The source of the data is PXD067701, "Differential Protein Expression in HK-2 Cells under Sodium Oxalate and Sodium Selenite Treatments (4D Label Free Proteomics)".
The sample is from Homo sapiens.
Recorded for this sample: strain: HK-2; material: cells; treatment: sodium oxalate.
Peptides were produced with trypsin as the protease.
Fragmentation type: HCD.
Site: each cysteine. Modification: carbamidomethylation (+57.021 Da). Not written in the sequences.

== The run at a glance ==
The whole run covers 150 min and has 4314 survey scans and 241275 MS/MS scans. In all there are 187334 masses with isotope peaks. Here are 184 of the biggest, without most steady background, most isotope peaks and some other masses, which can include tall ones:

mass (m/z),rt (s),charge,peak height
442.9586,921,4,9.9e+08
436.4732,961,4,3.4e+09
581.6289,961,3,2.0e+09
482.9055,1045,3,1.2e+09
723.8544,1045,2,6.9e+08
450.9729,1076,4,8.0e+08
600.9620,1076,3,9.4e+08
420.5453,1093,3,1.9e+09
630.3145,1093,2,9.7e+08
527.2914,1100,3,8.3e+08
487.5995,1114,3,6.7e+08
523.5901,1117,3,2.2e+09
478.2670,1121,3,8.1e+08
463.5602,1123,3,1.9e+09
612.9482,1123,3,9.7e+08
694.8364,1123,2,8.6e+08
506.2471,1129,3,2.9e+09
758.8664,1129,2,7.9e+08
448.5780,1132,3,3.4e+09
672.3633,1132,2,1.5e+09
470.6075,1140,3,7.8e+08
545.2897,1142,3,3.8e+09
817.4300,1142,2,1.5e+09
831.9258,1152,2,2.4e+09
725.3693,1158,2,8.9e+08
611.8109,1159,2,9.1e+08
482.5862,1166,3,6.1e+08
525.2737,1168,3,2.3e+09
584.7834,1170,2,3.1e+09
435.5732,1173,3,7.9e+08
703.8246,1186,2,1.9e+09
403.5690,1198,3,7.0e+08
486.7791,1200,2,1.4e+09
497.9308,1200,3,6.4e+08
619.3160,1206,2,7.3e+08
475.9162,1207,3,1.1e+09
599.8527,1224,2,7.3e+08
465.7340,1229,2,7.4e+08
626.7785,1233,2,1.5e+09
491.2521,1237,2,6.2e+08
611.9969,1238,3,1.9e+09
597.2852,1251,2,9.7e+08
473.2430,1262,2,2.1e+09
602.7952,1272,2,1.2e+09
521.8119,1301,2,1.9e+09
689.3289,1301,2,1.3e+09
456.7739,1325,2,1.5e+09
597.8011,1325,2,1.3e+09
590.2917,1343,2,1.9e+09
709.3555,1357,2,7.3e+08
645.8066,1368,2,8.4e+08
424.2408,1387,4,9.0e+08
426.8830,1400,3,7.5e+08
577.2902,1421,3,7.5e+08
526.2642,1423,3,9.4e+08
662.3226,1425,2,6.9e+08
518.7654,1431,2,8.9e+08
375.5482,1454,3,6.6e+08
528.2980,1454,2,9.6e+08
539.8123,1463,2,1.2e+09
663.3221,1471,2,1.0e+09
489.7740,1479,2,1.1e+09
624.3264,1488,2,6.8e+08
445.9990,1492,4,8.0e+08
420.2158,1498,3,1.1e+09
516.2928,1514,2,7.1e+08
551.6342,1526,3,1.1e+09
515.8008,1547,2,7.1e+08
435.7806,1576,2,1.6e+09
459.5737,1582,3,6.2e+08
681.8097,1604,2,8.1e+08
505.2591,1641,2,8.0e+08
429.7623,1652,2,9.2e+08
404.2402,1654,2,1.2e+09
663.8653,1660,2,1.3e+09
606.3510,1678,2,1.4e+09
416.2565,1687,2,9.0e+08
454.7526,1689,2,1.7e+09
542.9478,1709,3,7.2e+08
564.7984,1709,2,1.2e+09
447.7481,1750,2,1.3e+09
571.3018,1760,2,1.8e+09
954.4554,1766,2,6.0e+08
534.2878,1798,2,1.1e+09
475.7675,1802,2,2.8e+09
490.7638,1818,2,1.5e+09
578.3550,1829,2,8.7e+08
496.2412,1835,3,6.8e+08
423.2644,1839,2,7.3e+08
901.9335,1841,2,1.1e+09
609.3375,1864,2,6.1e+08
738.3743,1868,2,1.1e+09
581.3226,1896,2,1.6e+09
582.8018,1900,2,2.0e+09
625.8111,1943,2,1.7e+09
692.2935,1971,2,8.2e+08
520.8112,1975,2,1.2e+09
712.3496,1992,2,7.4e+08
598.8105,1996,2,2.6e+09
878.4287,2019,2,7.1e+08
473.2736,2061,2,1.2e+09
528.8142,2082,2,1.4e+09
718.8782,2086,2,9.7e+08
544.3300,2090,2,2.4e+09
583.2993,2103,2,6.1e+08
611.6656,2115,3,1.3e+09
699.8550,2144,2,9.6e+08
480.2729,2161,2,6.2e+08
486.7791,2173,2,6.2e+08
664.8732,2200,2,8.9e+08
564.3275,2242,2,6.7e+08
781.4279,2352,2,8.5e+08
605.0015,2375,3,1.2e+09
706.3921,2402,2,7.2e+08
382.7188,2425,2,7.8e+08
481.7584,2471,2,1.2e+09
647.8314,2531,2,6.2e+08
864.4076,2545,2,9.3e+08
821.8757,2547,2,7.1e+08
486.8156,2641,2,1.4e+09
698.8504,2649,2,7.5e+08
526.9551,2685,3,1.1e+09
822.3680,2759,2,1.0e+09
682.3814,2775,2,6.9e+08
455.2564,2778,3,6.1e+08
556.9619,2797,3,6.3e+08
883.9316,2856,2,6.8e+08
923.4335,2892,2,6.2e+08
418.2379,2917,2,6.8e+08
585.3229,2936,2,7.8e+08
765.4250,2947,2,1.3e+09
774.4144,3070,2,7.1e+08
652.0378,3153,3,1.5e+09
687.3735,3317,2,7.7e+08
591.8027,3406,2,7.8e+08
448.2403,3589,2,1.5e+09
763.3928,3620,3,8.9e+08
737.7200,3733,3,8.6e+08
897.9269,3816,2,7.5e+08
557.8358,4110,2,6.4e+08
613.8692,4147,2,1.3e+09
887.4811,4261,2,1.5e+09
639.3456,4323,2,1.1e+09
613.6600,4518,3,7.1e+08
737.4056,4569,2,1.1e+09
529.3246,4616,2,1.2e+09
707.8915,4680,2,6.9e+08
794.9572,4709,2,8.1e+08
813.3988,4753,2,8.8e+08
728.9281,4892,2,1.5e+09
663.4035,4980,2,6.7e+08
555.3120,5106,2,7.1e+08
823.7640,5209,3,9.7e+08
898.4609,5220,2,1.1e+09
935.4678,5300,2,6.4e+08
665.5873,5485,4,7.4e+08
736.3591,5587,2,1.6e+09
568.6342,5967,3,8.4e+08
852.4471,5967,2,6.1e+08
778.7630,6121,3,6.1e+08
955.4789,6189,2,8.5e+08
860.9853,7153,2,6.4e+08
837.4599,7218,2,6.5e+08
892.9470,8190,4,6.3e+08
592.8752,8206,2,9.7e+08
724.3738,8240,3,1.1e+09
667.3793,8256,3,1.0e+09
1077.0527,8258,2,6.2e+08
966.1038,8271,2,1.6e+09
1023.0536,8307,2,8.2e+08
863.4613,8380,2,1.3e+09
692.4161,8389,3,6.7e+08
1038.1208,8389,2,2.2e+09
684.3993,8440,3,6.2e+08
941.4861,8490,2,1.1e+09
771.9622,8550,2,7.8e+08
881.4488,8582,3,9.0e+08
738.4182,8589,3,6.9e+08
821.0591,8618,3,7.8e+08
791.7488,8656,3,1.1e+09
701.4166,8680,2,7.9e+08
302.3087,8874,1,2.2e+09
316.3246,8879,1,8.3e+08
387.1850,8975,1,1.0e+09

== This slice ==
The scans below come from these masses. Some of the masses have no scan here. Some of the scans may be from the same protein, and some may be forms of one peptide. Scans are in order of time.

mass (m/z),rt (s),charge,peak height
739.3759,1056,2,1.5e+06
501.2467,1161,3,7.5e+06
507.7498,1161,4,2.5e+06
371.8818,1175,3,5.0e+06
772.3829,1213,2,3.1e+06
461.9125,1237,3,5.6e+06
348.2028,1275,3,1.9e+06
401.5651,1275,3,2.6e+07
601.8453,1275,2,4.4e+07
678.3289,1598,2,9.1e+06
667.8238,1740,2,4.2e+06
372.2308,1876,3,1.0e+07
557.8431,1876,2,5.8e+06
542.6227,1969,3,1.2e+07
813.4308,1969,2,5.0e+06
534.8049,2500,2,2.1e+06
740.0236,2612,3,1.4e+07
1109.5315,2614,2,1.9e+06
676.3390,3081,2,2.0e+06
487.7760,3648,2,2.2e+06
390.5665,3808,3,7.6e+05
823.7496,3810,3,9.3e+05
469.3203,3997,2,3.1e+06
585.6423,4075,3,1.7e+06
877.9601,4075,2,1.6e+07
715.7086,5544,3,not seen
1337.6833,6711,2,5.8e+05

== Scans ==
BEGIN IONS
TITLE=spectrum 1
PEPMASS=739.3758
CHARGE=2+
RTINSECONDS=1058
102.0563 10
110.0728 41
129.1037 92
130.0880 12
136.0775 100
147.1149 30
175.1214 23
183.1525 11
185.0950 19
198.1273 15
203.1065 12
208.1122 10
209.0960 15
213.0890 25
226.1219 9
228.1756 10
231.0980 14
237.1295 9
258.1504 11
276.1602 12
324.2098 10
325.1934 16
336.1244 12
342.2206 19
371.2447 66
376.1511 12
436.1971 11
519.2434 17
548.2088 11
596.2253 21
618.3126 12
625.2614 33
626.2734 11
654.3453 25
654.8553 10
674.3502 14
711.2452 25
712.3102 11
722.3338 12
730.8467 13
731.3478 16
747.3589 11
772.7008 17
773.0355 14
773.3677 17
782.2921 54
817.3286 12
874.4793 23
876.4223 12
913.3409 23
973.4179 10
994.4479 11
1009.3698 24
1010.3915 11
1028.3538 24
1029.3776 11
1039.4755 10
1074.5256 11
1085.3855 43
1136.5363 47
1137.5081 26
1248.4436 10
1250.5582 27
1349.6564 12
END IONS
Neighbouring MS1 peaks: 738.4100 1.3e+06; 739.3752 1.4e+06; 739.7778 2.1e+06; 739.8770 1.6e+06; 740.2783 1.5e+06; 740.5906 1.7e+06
Proposed peptide: KVNPYEEVDQEK
Probability: 99%
Source protein: Mitochondrial genome maintenance exonuclease 1 (MGME1, Q9BQP7)
Peaks accounted for:
102.0563  immonium E
129.1037  y1-H2O
130.0880  y1-NH3
136.0775  immonium Y
147.1149  y1
228.1756  b2
258.1504  y2-H2O
276.1602  y2
324.2098  b3-H2O
325.1934  b3-NH3
342.2206  b3
519.2434  y4
618.3126  y5
730.8467  precursor-NH3++
731.3478  precursor-NH3++ iso1
747.3589  y6
876.4223  y7
1039.4755  y8
1074.5256  b9
1136.5363  y9
1250.5582  y10
1349.6564  y11

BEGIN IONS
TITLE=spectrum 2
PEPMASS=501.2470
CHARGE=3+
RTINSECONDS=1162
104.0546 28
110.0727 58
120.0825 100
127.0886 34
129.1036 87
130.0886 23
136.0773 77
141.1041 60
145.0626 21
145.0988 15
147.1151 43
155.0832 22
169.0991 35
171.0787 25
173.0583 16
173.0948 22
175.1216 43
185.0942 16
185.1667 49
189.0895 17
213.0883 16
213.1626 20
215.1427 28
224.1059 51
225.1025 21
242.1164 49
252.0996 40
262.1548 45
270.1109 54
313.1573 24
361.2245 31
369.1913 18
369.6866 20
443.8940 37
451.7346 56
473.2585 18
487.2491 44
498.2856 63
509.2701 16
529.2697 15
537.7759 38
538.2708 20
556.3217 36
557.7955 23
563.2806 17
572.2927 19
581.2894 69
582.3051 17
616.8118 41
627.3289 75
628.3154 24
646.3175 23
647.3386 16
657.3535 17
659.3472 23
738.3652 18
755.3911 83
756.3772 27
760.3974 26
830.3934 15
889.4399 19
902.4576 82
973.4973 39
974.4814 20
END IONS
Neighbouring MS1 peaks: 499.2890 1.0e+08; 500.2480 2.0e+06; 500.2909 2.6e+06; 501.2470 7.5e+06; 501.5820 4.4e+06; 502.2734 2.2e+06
Proposed peptide: DGPASTAFQEHVSR
Probability: 99%
Source protein: Lanosterol synthase (LSS, P48449)
Peaks accounted for:
110.0727  immonium H
120.0825  immonium F
127.0886  int(GP-CO)
141.1041  int(PA-CO)
145.0626  a2
145.0988  int(TA-CO)
155.0832  int(GP)
169.0991  int(PA)
171.0787  int(ST-H2O)
173.0583  b2
173.0948  int(TA)
175.1216  y1
189.0895  int(ST)
242.1164  a3
252.0996  b3-H2O
262.1548  y2
270.1109  b3
313.1573  int(GPAS)
361.2245  y3
369.1913  y6-H2O++
369.6866  y6-NH3++
443.8940  y12+++
451.7346  y7++
487.2491  y8++
498.2856  y4
529.2697  y9-NH3++
537.7759  y9++
572.2927  y10-H2O++
581.2894  y10++
616.8118  y11++
627.3289  y5
738.3652  y6-NH3
755.3911  y6
902.4576  y7
973.4973  y8

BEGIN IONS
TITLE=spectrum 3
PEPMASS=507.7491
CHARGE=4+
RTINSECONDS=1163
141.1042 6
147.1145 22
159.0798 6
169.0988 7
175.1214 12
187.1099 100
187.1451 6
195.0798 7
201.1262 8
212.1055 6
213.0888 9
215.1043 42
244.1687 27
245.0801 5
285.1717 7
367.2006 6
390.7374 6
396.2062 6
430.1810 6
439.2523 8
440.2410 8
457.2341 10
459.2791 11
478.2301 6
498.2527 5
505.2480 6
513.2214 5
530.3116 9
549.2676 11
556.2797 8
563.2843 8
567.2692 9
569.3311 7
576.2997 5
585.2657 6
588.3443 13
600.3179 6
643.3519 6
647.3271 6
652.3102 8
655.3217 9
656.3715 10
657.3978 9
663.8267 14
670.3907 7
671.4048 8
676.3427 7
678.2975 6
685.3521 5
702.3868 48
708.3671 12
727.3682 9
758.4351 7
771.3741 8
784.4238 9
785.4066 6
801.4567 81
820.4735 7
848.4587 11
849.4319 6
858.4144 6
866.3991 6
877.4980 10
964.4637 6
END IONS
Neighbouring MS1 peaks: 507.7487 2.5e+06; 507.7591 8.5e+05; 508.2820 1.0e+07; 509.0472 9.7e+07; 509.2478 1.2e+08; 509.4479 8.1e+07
Proposed peptide: EKDETVSDCSPHIANIGR
Probability: 45%
Close rivals: another sequence or form [55%]
Source protein: F-actin-capping protein subunit beta (CAPZB, P47756), if the peptide is right
Peaks accounted for:
175.1214  y1
390.7374  y7++
439.2523  y8++
459.2791  y4
530.3116  y5
585.2657  b5-H2O
655.3217  y12-NH3++
663.8267  y12++
771.3741  b7-H2O
877.4980  y8

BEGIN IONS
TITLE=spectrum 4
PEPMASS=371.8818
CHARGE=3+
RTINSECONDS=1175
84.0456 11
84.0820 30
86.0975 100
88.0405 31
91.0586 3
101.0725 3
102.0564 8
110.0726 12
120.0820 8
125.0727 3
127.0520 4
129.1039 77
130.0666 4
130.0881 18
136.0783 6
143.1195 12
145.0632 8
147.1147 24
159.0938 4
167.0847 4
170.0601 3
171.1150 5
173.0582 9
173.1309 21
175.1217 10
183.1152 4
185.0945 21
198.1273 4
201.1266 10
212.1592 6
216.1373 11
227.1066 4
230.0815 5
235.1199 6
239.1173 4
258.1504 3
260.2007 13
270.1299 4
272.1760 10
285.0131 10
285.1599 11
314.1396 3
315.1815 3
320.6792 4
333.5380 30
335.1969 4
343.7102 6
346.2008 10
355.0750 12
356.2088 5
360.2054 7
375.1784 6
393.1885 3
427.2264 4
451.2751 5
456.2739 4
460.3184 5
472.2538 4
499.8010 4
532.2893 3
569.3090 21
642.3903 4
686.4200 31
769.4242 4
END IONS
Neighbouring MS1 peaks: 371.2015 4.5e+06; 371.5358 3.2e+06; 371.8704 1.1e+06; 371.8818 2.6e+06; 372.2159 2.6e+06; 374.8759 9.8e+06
Proposed peptide: DPSKPESILK
Probability: 99%
Source protein: LRP chaperone MESD (MESD, Q14696)
Peaks accounted for:
84.0456  immonium E-H2O
84.0820  immonium K-NH3
86.0975  immonium L/I
88.0405  a1
102.0564  immonium E
129.1039  y1-H2O
130.0881  y1-NH3
147.1147  y1
185.0945  a2
260.2007  y2
272.1760  y7+++
314.1396  int(PES)
333.5380  y9+++
335.1969  y6-NH3++
343.7102  y6++
427.2264  int(PESI)
451.2751  y8++
460.3184  y4
499.8010  y9++
686.4200  y6

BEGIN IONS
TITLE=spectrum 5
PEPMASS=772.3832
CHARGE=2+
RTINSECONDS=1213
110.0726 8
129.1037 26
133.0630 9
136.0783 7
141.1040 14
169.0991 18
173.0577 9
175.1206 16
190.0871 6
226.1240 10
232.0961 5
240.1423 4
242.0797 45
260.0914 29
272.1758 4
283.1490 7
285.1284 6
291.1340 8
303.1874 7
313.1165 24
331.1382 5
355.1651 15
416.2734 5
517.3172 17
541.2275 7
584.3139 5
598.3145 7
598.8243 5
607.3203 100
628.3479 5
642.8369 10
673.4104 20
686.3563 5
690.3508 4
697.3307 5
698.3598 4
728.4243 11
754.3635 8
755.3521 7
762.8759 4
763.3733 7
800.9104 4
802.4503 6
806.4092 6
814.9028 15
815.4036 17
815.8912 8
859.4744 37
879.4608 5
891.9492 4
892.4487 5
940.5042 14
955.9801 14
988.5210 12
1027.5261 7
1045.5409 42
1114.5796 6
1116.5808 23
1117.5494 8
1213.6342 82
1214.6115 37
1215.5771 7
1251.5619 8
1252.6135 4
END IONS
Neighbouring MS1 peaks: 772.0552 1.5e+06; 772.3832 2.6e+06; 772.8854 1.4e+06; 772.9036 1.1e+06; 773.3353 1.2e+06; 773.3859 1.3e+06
Proposed peptide: DGSAPAGEGEGVTLQR
Probability: 99%
Source protein: Large neutral amino acids transporter small subunit 1 (SLC7A5, Q01650)
Peaks accounted for:
141.1040  int(AP-CO)
169.0991  int(AP)
173.0577  b2
175.1206  y1
226.1240  int(PAG)
232.0961  a3
242.0797  b3-H2O
260.0914  b3
313.1165  b4-H2O
355.1651  int(PAGE)
517.3172  y4
598.3145  y12-H2O++
607.3203  y12++
642.8369  y13++
673.4104  y6
686.3563  y14++
763.3733  precursor-H2O++
802.4503  y7
859.4744  y8
988.5210  y9
1027.5261  y10-H2O
1045.5409  y10
1116.5808  y11
1213.6342  y12

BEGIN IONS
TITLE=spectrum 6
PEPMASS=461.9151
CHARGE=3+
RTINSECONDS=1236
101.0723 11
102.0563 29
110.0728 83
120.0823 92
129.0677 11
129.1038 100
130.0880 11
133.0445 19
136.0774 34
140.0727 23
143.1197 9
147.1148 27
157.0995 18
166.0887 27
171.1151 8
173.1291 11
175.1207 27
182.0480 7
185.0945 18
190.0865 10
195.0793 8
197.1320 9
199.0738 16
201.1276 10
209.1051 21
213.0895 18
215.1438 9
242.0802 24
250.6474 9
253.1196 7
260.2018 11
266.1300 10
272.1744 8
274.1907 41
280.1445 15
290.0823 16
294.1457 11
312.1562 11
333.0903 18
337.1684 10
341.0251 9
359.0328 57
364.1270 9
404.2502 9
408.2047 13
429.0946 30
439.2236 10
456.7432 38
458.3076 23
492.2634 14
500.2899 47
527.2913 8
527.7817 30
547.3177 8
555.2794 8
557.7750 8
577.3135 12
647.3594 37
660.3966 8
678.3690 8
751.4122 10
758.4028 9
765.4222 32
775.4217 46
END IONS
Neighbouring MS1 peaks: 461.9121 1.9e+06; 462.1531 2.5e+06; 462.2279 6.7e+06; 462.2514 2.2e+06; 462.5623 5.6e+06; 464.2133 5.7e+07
Proposed peptide: ETVAAHQFPEVR
Probability: 90%
Source protein: BOS complex subunit NCLN (NCLN, Q969V3)
Peaks accounted for:
101.0723  immonium Q
102.0563  a1
110.0728  immonium H
120.0823  immonium F
175.1207  y1
213.0895  b2-H2O
250.6474  y4++
274.1907  y2
280.1445  int(AAH)
312.1562  b3-H2O
337.1684  int(AHQ)
408.2047  int(AAHQ)
456.7432  y7++
492.2634  y8++
500.2899  y4
527.7817  y9++
577.3135  y10++
647.3594  y5
775.4217  y6

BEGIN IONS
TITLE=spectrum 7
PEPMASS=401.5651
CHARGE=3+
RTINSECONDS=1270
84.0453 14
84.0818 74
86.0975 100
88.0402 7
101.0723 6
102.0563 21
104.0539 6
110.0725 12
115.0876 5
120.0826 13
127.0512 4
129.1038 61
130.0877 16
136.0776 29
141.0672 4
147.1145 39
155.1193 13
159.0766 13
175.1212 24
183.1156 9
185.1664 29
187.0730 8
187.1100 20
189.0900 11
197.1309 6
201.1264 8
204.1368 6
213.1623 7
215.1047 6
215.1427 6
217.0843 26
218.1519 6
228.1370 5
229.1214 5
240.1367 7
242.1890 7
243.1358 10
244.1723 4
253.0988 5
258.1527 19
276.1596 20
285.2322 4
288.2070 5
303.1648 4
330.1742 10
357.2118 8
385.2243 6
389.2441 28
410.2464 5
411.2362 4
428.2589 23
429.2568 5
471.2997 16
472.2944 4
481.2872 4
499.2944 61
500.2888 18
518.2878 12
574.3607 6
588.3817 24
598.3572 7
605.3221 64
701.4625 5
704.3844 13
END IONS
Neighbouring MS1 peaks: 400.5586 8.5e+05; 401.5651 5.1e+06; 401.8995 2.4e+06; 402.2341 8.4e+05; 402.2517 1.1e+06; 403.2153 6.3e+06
Proposed peptide: LNSLGISEELK
Probability: 98%
Source protein: Tyrosine-protein kinase receptor UFO (AXL, P30530)
Peaks accounted for:
84.0453  immonium E-H2O
84.0818  immonium K-NH3
86.0975  immonium L/I
102.0563  immonium E
129.1038  y1-H2O
130.0877  y1-NH3
147.1145  y1
228.1370  b2
242.1890  y2-H2O
303.1648  y5++
389.2441  y3
410.2464  b4-H2O
428.2589  b4
518.2878  y4
598.3572  b6
605.3221  y5

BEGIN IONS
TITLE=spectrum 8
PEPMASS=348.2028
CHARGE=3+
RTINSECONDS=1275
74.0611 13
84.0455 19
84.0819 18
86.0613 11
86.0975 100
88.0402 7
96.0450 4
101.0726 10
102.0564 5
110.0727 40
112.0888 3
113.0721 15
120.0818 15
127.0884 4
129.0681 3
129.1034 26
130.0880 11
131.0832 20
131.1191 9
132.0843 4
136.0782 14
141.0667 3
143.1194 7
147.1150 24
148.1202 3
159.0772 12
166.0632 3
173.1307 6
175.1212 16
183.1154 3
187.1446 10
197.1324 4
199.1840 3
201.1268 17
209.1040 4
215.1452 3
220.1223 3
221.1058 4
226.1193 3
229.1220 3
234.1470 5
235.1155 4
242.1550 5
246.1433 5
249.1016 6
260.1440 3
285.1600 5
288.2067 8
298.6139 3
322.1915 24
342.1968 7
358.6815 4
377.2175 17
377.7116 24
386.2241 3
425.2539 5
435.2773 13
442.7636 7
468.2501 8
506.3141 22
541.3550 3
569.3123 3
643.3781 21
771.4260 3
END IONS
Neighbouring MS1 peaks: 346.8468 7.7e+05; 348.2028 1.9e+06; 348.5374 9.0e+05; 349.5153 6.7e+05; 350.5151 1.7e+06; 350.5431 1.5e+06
Proposed peptide: GTLQHAFLR
Probability: 99%
Source protein: BOS complex subunit NCLN (NCLN, Q969V3)
Peaks accounted for:
74.0611  immonium T
84.0455  immonium Q-NH3
86.0975  immonium L/I
101.0726  immonium Q
110.0727  immonium H
112.0888  immonium R-NH3
120.0818  immonium F
131.0832  a2
141.0667  b2-H2O
159.0772  b2
175.1212  y1
209.1040  int(HA)
242.1550  int(LQ)
260.1440  b5-H2O++
288.2067  y2
322.1915  y5++
342.1968  precursor-H2O+++
377.7116  y6-NH3++
386.2241  y6++
435.2773  y3
442.7636  y7++
506.3141  y4
643.3781  y5
771.4260  y6

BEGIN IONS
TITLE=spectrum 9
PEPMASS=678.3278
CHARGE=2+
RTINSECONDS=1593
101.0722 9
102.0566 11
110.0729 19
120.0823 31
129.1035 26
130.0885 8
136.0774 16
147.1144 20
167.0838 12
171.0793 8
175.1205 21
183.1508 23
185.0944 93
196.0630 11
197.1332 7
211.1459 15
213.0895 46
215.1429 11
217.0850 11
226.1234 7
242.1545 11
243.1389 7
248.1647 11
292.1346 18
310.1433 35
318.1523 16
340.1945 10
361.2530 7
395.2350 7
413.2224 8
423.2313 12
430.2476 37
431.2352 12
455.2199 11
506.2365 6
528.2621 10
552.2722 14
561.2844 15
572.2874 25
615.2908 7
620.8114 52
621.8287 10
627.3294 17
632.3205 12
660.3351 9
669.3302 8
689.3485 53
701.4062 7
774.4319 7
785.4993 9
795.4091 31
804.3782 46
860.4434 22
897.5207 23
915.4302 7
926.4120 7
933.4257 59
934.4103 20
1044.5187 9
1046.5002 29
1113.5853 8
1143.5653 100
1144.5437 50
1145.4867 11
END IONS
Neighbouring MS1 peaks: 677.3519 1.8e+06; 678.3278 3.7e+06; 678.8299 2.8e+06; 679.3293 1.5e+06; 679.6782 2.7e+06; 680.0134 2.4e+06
Proposed peptide: DPPLEDGAMPSAR
Probability: 99%
Source protein: F-actin-capping protein subunit beta (CAPZB, P47756)
Peaks accounted for:
102.0566  immonium E
175.1205  y1
183.1508  int(PL-CO)
185.0944  a2
211.1459  int(PL)
213.0895  b2
215.1429  int(LE-CO)
243.1389  int(LE)
292.1346  b3-H2O
310.1433  b3
395.2350  a4
413.2224  y4-NH3
423.2313  b4
430.2476  y4
455.2199  int(PLED)
552.2722  b5
561.2844  y5
572.2874  y11++
615.2908  y6-NH3
620.8114  y12++
632.3205  y6
669.3302  precursor-H2O++
689.3485  y7
804.3782  y8
926.4120  b9
933.4257  y9
1046.5002  y10
1143.5653  y11

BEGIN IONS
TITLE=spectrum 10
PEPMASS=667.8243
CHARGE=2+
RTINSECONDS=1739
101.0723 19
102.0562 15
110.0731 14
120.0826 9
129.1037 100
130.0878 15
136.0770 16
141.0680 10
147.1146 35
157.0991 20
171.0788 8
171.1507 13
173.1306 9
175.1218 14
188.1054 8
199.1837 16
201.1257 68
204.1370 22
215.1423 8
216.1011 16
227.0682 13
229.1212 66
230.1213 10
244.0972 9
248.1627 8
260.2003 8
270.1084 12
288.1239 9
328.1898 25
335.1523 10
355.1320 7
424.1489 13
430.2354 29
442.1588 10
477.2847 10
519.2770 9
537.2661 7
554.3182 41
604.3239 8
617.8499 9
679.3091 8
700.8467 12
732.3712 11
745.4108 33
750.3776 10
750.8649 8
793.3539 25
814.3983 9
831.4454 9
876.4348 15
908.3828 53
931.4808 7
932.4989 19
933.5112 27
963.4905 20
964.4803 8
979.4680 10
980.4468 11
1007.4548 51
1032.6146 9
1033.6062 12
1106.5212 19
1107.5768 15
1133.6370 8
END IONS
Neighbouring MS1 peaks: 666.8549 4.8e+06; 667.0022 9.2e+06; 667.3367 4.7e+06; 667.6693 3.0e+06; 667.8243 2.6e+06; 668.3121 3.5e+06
Proposed peptide: DIVVDNCAICR
Probability: 99%
Source protein: E3 ubiquitin-protein ligase RBX1 (RBX1, P62877)
Peaks accounted for:
175.1218  y1
201.1257  a2
229.1212  b2
328.1898  b3
335.1523  y2
519.2770  y4
679.3091  y5
793.3539  y6
908.3828  y7
1007.4548  y8
1106.5212  y9

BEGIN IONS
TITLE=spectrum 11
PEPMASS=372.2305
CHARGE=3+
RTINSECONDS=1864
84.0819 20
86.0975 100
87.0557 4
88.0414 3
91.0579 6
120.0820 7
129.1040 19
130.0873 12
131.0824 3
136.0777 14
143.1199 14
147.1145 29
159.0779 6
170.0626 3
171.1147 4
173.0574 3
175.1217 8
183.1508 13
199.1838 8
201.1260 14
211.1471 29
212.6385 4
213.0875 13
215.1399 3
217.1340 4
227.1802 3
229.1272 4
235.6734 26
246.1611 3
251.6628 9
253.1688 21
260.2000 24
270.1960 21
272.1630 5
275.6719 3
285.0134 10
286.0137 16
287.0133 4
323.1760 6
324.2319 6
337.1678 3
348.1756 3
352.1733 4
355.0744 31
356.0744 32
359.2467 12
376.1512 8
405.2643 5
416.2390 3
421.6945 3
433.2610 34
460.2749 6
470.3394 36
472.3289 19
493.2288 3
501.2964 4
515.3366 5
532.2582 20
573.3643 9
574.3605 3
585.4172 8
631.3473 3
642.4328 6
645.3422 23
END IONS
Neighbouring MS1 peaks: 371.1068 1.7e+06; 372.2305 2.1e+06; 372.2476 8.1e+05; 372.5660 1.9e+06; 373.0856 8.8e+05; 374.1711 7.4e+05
Proposed peptide: IRYPDPLIK
Probability: 99%
Source protein: Small ribosomal subunit protein eS4, X isoform (RPS4X, P62701) (or a close relative)
Peaks accounted for:
84.0819  immonium K-NH3
86.0975  immonium L/I
88.0414  immonium D
129.1040  y1-H2O
130.0873  y1-NH3
136.0777  immonium Y
147.1145  y1
183.1508  int(PL-CO)
199.1838  int(LI-CO)
211.1471  int(PL)
213.0875  int(PD)
217.1340  b3++
227.1802  int(LI)
235.6734  y4++
253.1688  b2-NH3
260.2000  y2
270.1960  b2
323.1760  b5++
324.2319  int(PLI)
405.2643  a3
416.2390  b3-NH3
433.2610  b3
470.3394  y4
501.2964  y8++
532.2582  int(RYPD)
645.3422  b5

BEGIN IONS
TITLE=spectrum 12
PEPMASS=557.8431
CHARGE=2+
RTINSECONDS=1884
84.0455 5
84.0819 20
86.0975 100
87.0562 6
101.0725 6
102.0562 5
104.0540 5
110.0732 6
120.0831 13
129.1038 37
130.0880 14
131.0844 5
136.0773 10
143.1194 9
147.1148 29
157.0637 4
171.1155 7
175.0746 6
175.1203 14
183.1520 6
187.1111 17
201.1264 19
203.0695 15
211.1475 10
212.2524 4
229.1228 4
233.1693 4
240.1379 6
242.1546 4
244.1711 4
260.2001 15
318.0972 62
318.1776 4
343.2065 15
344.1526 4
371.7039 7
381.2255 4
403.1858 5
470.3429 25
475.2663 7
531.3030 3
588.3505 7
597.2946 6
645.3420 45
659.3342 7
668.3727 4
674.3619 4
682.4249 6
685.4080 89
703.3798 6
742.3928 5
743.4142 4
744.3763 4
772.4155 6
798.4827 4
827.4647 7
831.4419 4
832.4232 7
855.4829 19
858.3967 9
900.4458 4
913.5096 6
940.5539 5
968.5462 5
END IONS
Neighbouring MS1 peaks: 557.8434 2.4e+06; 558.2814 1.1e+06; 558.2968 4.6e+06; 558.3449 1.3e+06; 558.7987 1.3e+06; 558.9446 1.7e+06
Same neutral mass as scan 11, at another charge and at about the same time. Shared peaks include that scan's b5, y1, y2 and y4.
Proposed peptide: IRYPDPLIK
Probability: 95%
Source protein: Small ribosomal subunit protein eS4, X isoform (RPS4X, P62701) (or a close relative)
Peaks accounted for:
84.0819  immonium K-NH3
86.0975  immonium L/I
129.1038  y1-H2O
130.0880  y1-NH3
136.0773  immonium Y
147.1148  y1
260.2001  y2
371.7039  b6++
470.3429  y4
645.3420  b5
682.4249  y6
742.3928  b6
827.4647  y7-H2O
855.4829  b7
968.5462  b8

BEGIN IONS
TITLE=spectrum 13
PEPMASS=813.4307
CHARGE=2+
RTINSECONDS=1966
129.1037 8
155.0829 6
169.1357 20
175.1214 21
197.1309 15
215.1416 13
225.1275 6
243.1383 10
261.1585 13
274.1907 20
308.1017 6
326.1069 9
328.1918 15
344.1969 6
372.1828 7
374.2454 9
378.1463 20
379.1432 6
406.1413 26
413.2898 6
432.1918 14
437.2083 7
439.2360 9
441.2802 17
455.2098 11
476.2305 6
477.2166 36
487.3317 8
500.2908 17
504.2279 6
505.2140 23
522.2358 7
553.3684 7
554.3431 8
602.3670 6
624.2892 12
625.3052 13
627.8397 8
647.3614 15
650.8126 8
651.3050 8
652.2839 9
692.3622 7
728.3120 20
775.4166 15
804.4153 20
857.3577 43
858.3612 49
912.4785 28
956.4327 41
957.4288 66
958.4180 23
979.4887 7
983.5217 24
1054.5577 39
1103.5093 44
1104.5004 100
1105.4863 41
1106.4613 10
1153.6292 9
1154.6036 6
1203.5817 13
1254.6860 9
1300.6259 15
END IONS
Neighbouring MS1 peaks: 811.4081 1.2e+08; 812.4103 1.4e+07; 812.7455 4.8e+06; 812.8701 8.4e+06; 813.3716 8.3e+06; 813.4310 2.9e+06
Compared with scan 6, the neutral mass is about 242.12 Da heavier. The peaks in common include scan 6's y1, y2, y4, y5 and y6.
Proposed peptide: ELETVAAHQFPEVR
Probability: 99%
Source protein: BOS complex subunit NCLN (NCLN, Q969V3)
Peaks accounted for:
175.1214  y1
215.1416  a2
225.1275  b2-H2O
243.1383  b2
274.1907  y2
372.1828  b3
500.2908  y4
627.8397  y11++
647.3614  y5
692.3622  y12++
775.4166  y6
804.4153  precursor-H2O++
912.4785  y7
979.4887  b9
983.5217  y8
1054.5577  y9
1153.6292  y10
1254.6860  y11

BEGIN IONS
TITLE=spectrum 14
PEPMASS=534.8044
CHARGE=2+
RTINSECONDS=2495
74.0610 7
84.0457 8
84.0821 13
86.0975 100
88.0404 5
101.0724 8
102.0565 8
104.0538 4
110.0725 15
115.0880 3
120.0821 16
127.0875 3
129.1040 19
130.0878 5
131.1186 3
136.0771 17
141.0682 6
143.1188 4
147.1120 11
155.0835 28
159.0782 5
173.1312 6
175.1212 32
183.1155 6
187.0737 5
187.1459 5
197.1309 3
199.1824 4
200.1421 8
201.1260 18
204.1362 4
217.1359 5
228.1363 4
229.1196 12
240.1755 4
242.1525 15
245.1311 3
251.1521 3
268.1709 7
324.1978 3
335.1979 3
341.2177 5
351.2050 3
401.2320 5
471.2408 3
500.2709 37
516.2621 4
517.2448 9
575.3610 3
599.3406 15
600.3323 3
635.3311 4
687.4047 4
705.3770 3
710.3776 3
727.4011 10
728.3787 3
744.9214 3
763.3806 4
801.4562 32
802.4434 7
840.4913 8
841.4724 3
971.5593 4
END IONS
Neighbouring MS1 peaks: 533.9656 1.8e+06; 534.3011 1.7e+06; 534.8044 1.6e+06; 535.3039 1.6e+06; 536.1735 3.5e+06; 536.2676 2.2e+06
Proposed peptide: EVLQVPPMR
Probability: 99%
Source protein: NADH dehydrogenase [ubiquinone] flavoprotein 2, mitochondrial (NDUFV2, P19404)
Peaks accounted for:
84.0457  immonium E-H2O
86.0975  immonium L/I
101.0724  immonium Q
102.0565  a1
104.0538  immonium M
175.1212  y1
197.1309  int(VP)
200.1421  int(QV-CO)
201.1260  a2
228.1363  int(QV)
229.1196  b2
242.1525  int(LQ)
324.1978  b3-H2O
500.2709  y4
599.3406  y5
710.3776  y6-NH3
727.4011  y6
840.4913  y7

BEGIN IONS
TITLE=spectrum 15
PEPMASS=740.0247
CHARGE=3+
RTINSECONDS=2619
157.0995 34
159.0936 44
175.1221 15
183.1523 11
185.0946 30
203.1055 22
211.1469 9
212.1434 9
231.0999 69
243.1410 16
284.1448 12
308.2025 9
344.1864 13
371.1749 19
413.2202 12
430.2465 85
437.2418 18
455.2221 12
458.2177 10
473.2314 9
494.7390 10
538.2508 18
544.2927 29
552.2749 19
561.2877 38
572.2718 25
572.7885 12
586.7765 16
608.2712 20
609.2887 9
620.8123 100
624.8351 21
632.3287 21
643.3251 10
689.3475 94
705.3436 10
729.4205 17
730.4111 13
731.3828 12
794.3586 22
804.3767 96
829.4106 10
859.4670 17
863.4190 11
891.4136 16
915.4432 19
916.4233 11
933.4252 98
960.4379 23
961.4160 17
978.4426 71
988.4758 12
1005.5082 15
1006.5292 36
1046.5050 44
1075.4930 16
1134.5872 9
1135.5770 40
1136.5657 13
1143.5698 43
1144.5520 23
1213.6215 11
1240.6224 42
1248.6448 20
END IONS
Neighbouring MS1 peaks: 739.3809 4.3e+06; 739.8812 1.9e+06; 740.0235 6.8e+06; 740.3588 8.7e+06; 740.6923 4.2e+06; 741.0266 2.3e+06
Relative to scan 9, this peptide measures about 862.41 Da heavier. Shared peaks include scan 9's y5, y6, y7, y8, y9, y10, y11 and y12++. Shifted by that mass: scan 9's b2 to 1075.4930 (b9 here).
Proposed peptide: SPWSNKYDPPLEDGAMPSAR
Probability: 99%
Source protein: F-actin-capping protein subunit beta (CAPZB, P47756)
Peaks accounted for:
157.0995  a2
159.0936  immonium W
175.1221  y1
183.1523  int(PL-CO)
185.0946  b2
211.1469  int(PL)
284.1448  int(PW)
308.2025  int(PPL)
371.1749  b3
413.2202  y4-NH3
430.2465  y4
437.2418  int(PPLE)
455.2221  int(PLED)
458.2177  b4
538.2508  b9++
552.2749  int(PPLED)
561.2877  y5
586.7765  b10++
620.8123  y12++
632.3287  y6
643.3251  b11++
689.3475  y7
804.3767  y8
863.4190  b7
915.4432  y17-H2O++
933.4252  y9
960.4379  b8-H2O
961.4160  b8-NH3
978.4426  b8
1046.5050  y10
1075.4930  b9
1143.5698  y11
1240.6224  y12

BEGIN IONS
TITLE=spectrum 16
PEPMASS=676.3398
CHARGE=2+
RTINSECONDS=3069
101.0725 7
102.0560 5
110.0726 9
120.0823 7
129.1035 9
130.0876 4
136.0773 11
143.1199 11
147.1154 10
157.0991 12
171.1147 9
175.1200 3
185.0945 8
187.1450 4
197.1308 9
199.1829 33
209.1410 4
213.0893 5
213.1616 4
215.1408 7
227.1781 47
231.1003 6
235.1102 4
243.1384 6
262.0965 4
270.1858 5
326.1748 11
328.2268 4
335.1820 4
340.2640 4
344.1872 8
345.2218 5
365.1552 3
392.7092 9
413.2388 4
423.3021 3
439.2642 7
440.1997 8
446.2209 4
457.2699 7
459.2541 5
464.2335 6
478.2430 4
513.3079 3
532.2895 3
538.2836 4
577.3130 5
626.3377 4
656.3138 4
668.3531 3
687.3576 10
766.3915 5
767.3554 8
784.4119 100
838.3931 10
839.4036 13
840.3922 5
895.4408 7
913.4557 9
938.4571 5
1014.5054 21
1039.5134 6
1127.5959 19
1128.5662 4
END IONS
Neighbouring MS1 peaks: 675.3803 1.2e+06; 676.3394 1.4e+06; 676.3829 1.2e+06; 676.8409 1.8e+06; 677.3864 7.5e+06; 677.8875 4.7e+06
Proposed peptide: SPQTVWDYVEK
Probability: 80%
Close rivals: another sequence or form [20%]
Source protein: PHD finger protein 3 (PHF3, Q92576), if the peptide is right
Peaks accounted for:
101.0725  immonium Q
102.0560  immonium E
129.1035  y1-H2O
130.0876  y1-NH3
136.0773  immonium Y
147.1154  y1
157.0991  a2
185.0945  b2
538.2836  y4
839.4036  y6
938.4571  y7
1039.5134  y8

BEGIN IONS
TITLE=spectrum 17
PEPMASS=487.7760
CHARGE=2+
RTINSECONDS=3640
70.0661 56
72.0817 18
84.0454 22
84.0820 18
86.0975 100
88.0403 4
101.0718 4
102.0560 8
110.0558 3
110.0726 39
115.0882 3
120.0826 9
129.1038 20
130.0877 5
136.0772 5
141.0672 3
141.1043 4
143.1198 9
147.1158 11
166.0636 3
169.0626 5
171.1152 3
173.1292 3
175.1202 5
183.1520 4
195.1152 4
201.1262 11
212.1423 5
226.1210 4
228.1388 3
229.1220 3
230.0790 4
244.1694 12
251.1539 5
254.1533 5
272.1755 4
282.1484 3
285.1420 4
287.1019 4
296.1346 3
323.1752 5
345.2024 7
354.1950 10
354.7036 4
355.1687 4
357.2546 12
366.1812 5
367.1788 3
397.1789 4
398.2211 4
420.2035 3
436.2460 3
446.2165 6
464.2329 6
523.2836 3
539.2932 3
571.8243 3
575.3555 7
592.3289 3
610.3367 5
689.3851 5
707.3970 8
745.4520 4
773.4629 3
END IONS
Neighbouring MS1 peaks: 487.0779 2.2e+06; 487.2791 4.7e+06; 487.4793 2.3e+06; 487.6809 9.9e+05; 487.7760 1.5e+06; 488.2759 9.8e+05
Proposed peptide: unassigned

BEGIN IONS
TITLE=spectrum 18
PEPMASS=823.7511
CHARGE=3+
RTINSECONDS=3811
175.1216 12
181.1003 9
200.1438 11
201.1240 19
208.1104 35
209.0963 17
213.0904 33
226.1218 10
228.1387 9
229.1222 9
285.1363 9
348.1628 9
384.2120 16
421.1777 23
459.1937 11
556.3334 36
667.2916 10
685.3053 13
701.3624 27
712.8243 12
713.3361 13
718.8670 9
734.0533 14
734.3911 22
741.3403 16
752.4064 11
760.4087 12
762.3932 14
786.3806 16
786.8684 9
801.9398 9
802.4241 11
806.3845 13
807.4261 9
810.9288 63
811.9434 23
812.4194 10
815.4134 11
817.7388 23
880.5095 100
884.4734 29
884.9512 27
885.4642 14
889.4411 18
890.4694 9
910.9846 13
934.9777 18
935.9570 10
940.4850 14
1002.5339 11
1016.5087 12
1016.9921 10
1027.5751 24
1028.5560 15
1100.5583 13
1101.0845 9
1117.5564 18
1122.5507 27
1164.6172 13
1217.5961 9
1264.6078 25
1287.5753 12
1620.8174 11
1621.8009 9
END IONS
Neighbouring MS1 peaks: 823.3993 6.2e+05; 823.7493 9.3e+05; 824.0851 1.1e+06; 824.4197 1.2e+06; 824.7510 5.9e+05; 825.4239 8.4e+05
Proposed peptide: QPPDYTFPSGSGAHFPQVPGGAVR
Probability: 90%
Source protein: Phosphatidylinositol 4-kinase type 2-alpha (PI4K2A, Q9BTU6)
Peaks accounted for:
175.1216  y1
208.1104  b2-H2O
226.1218  b2
421.1777  b4-NH3
712.8243  b14-H2O++
718.8670  y15++
762.3932  y16++
810.9288  y17++
817.7388  precursor-H2O+++
880.5095  y9
934.9777  y19++
1016.5087  y20++
1027.5751  y10
1122.5507  y22++
1164.6172  y11
1287.5753  b13-H2O
1620.8174  y17

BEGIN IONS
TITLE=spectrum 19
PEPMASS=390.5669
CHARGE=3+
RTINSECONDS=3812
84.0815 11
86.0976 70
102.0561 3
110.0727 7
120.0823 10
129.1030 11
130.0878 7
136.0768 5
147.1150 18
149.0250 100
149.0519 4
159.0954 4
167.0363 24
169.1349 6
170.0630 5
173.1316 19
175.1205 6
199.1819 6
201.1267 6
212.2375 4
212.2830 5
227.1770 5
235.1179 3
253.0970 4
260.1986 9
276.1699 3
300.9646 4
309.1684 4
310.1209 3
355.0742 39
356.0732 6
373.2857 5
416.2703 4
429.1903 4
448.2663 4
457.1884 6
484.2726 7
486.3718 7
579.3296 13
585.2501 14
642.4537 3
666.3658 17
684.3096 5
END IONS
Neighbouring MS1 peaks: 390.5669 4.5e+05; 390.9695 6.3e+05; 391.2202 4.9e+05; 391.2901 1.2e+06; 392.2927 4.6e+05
Proposed peptide: DHGFAGVILIK
Probability: 99%
Source protein: F-actin-capping protein subunit beta (CAPZB, P47756)
Peaks accounted for:
84.0815  immonium K-NH3
86.0976  immonium L/I
110.0727  immonium H
120.0823  immonium F
129.1030  y1-H2O
130.0878  y1-NH3
147.1150  y1
253.0970  b2
260.1986  y2
310.1209  b3
373.2857  y3
429.1903  a4
457.1884  b4
486.3718  y4
585.2501  b6
642.4537  y6
684.3096  b7

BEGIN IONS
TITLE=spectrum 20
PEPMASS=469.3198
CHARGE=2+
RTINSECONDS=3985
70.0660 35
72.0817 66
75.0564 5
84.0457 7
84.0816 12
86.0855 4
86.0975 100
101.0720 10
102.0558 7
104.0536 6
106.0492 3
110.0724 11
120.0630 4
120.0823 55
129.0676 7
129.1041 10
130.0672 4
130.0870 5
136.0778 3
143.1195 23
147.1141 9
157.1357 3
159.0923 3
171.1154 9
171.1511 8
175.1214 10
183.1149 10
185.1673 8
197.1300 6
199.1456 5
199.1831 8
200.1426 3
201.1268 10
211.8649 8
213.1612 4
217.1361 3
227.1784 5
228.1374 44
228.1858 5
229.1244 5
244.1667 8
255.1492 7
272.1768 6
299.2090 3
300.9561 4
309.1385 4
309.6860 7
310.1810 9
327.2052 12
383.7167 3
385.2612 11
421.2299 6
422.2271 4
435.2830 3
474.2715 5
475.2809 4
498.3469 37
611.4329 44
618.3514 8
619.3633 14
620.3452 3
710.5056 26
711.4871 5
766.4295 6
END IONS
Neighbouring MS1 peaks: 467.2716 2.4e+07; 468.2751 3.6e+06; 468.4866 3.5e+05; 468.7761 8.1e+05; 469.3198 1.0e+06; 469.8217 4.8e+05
Proposed peptide: GAVVIILPR
Probability: 99%
Source protein: BOS complex subunit NCLN (NCLN, Q969V3)
Peaks accounted for:
70.0660  immonium P
72.0817  immonium V
86.0975  immonium L/I
101.0720  a2
129.0676  b2
143.1195  int(AV-CO)
171.1154  int(AV)
171.1511  int(VV-CO)
175.1214  y1
185.1673  int(VI-CO)
199.1456  int(VV)
199.1831  int(II-CO)
200.1426  a3
213.1612  int(VI)
227.1784  int(II)
228.1374  b3
255.1492  y2-NH3
272.1768  y2
327.2052  b4
385.2612  y3
498.3469  y4
611.4329  y5
710.5056  y6

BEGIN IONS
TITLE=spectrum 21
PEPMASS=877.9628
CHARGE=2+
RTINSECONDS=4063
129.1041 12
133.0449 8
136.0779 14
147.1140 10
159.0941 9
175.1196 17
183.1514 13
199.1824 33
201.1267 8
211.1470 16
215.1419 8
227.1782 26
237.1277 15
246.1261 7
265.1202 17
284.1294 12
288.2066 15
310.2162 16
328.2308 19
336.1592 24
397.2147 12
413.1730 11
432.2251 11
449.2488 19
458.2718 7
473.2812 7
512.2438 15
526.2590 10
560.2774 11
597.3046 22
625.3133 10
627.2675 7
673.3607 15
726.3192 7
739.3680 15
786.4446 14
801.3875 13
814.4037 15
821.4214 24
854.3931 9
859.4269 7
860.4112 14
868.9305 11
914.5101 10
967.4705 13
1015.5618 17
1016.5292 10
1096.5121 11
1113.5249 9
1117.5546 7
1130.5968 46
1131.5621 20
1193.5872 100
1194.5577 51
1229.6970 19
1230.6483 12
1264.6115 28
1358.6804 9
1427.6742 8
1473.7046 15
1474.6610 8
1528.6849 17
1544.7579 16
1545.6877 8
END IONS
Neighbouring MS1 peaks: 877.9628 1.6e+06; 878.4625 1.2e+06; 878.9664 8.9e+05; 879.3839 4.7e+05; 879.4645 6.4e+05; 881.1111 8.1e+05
Proposed peptide: LPADEVDTQLLQDAAR
Probability: 99%
Source protein: U6 snRNA-associated Sm-like protein LSm2 (LSM2, Q9Y333)
Peaks accounted for:
175.1196  y1
183.1514  a2
211.1470  b2
397.2147  b4
432.2251  y4
449.2488  y8-NH3++
526.2590  b5
560.2774  y5
625.3133  b6
627.2675  int(PADEVD)
673.3607  y6
786.4446  y7
821.4214  y15++
868.9305  precursor-H2O++
914.5101  y8
1015.5618  y9
1130.5968  y10
1358.6804  y12
1473.7046  y13
1544.7579  y14

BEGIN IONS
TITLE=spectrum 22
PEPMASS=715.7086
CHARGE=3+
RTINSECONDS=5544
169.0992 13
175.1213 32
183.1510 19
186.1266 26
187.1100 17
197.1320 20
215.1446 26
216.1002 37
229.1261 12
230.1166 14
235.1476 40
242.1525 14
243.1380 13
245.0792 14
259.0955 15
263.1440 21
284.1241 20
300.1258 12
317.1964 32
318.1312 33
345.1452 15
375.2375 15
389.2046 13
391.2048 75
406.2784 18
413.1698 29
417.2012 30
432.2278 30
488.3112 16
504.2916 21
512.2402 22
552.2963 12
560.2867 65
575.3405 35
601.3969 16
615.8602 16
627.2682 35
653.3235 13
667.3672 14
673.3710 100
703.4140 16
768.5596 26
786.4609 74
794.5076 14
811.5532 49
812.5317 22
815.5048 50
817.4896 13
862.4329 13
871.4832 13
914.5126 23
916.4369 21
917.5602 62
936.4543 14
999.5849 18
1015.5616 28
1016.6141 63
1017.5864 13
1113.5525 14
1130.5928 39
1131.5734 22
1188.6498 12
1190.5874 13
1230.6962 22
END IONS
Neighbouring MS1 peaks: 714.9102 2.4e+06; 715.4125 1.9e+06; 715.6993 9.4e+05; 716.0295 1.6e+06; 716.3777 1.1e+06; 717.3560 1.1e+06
Relative to scan 21, the neutral mass is about 390.19 Da heavier. The peaks in common include scan 21's y1, y4, y5, y6, y7, y8, y9 and y10. Shifted by that mass: scan 21's b5 to 916.4369 (b8 here).
Proposed peptide: YVQLPADEVDTQLLQDAAR
Probability: 99%
Source protein: U6 snRNA-associated Sm-like protein LSm2 (LSM2, Q9Y333)
Peaks accounted for:
175.1213  y1
229.1261  y2-NH3
235.1476  a2
263.1440  b2
317.1964  y3
345.1452  int(DTQ)
391.2048  b3
413.1698  int(PADE)
432.2278  y4
504.2916  b4
512.2402  int(PADEV)
560.2867  y5
627.2682  int(PADEVD)
673.3710  y6
786.4609  y7
914.5126  y8
916.4369  b8
1015.5616  y9
1113.5525  y10-NH3
1130.5928  y10

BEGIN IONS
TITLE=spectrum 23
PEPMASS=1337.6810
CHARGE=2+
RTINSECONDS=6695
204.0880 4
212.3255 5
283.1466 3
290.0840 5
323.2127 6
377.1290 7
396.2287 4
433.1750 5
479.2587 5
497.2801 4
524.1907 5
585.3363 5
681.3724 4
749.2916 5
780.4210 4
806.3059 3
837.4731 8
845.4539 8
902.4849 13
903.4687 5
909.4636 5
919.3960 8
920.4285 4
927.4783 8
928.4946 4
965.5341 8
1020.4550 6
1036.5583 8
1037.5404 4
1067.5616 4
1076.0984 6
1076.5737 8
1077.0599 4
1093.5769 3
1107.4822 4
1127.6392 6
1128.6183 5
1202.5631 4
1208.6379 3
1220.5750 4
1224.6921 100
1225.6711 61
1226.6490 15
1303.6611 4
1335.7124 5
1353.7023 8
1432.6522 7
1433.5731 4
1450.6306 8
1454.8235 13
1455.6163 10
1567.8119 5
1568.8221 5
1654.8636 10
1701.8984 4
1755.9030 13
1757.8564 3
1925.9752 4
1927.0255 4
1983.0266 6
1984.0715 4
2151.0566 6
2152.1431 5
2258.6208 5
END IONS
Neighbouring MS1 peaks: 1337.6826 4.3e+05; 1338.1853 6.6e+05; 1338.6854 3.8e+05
Proposed peptide: FSCEPAGGLTSLTEPPKGPGFGVQAGL
Probability: 99%
Source protein: NADH dehydrogenase [ubiquinone] flavoprotein 2, mitochondrial (NDUFV2, P19404)
Peaks accounted for:
377.1290  b3-H2O
524.1907  b4
749.2916  b7
806.3059  b8
845.4539  y9
902.4849  y10
919.3960  b9
1020.4550  b10
1067.5616  y23-NH3++
1107.4822  b11
1127.6392  y12
1202.5631  b12-H2O
1220.5750  b12
1224.6921  y13
1335.7124  y14-H2O
1353.7023  y14
1432.6522  b14-H2O
1450.6306  b14
1654.8636  y17
1755.9030  y18
1983.0266  y21

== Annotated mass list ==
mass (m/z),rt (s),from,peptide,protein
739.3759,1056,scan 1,KVNPYEEVDQEK,MGME1
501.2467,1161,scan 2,DGPASTAFQEHVSR,LSS
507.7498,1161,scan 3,EKDETVSDCSPHIANIGR (only a guess),"CAPZB, if the peptide is right"
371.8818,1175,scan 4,DPSKPESILK,MESD
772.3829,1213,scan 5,DGSAPAGEGEGVTLQR,SLC7A5
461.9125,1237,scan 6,ETVAAHQFPEVR,NCLN
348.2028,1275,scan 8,GTLQHAFLR,NCLN
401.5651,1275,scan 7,LNSLGISEELK,AXL
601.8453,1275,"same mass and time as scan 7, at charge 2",LNSLGISEELK,AXL
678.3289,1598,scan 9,DPPLEDGAMPSAR,CAPZB
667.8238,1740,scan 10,DIVVDNCAICR,RBX1
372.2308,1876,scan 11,IRYPDPLIK,RPS4X (or a close relative)
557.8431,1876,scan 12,IRYPDPLIK,RPS4X (or a close relative)
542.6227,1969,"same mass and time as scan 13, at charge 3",ELETVAAHQFPEVR,NCLN
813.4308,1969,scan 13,ELETVAAHQFPEVR,NCLN
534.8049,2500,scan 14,EVLQVPPMR,NDUFV2
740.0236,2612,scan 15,SPWSNKYDPPLEDGAMPSAR,CAPZB
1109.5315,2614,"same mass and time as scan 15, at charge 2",SPWSNKYDPPLEDGAMPSAR,CAPZB
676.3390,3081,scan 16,SPQTVWDYVEK (uncertain),"PHF3, if the peptide is right"
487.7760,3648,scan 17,unknown,-
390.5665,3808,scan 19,DHGFAGVILIK,CAPZB
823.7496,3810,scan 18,QPPDYTFPSGSGAHFPQVPGGAVR,PI4K2A
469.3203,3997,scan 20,GAVVIILPR,NCLN
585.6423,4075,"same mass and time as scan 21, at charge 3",LPADEVDTQLLQDAAR,LSM2
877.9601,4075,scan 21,LPADEVDTQLLQDAAR,LSM2
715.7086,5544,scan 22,YVQLPADEVDTQLLQDAAR,LSM2
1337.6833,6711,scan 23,FSCEPAGGLTSLTEPPKGPGFGVQAGL,NDUFV2

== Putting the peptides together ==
- Scans 6, 8, 13 and 20: 4 peptides of BOS complex subunit NCLN (NCLN, Q969V3). These scans cover residues 106-114 and 331-353 of its 563 residues.
- Scans 9, 15 and 19: 3 peptides of F-actin-capping protein subunit beta (CAPZB, P47756). These scans cover residues 73-92 and 125-135 of its 272 residues. Scan 3 may belong here too.
- Scans 14 and 23: 2 peptides of NADH dehydrogenase [ubiquinone] flavoprotein 2, mitochondrial (NDUFV2, P19404). These scans cover residues 103-111 and 223-249 of its 249 residues.
- Scans 21 and 22: 2 peptides of U6 snRNA-associated Sm-like protein LSm2 (LSM2, Q9Y333). These scans cover residues 69-87 of its 95 residues.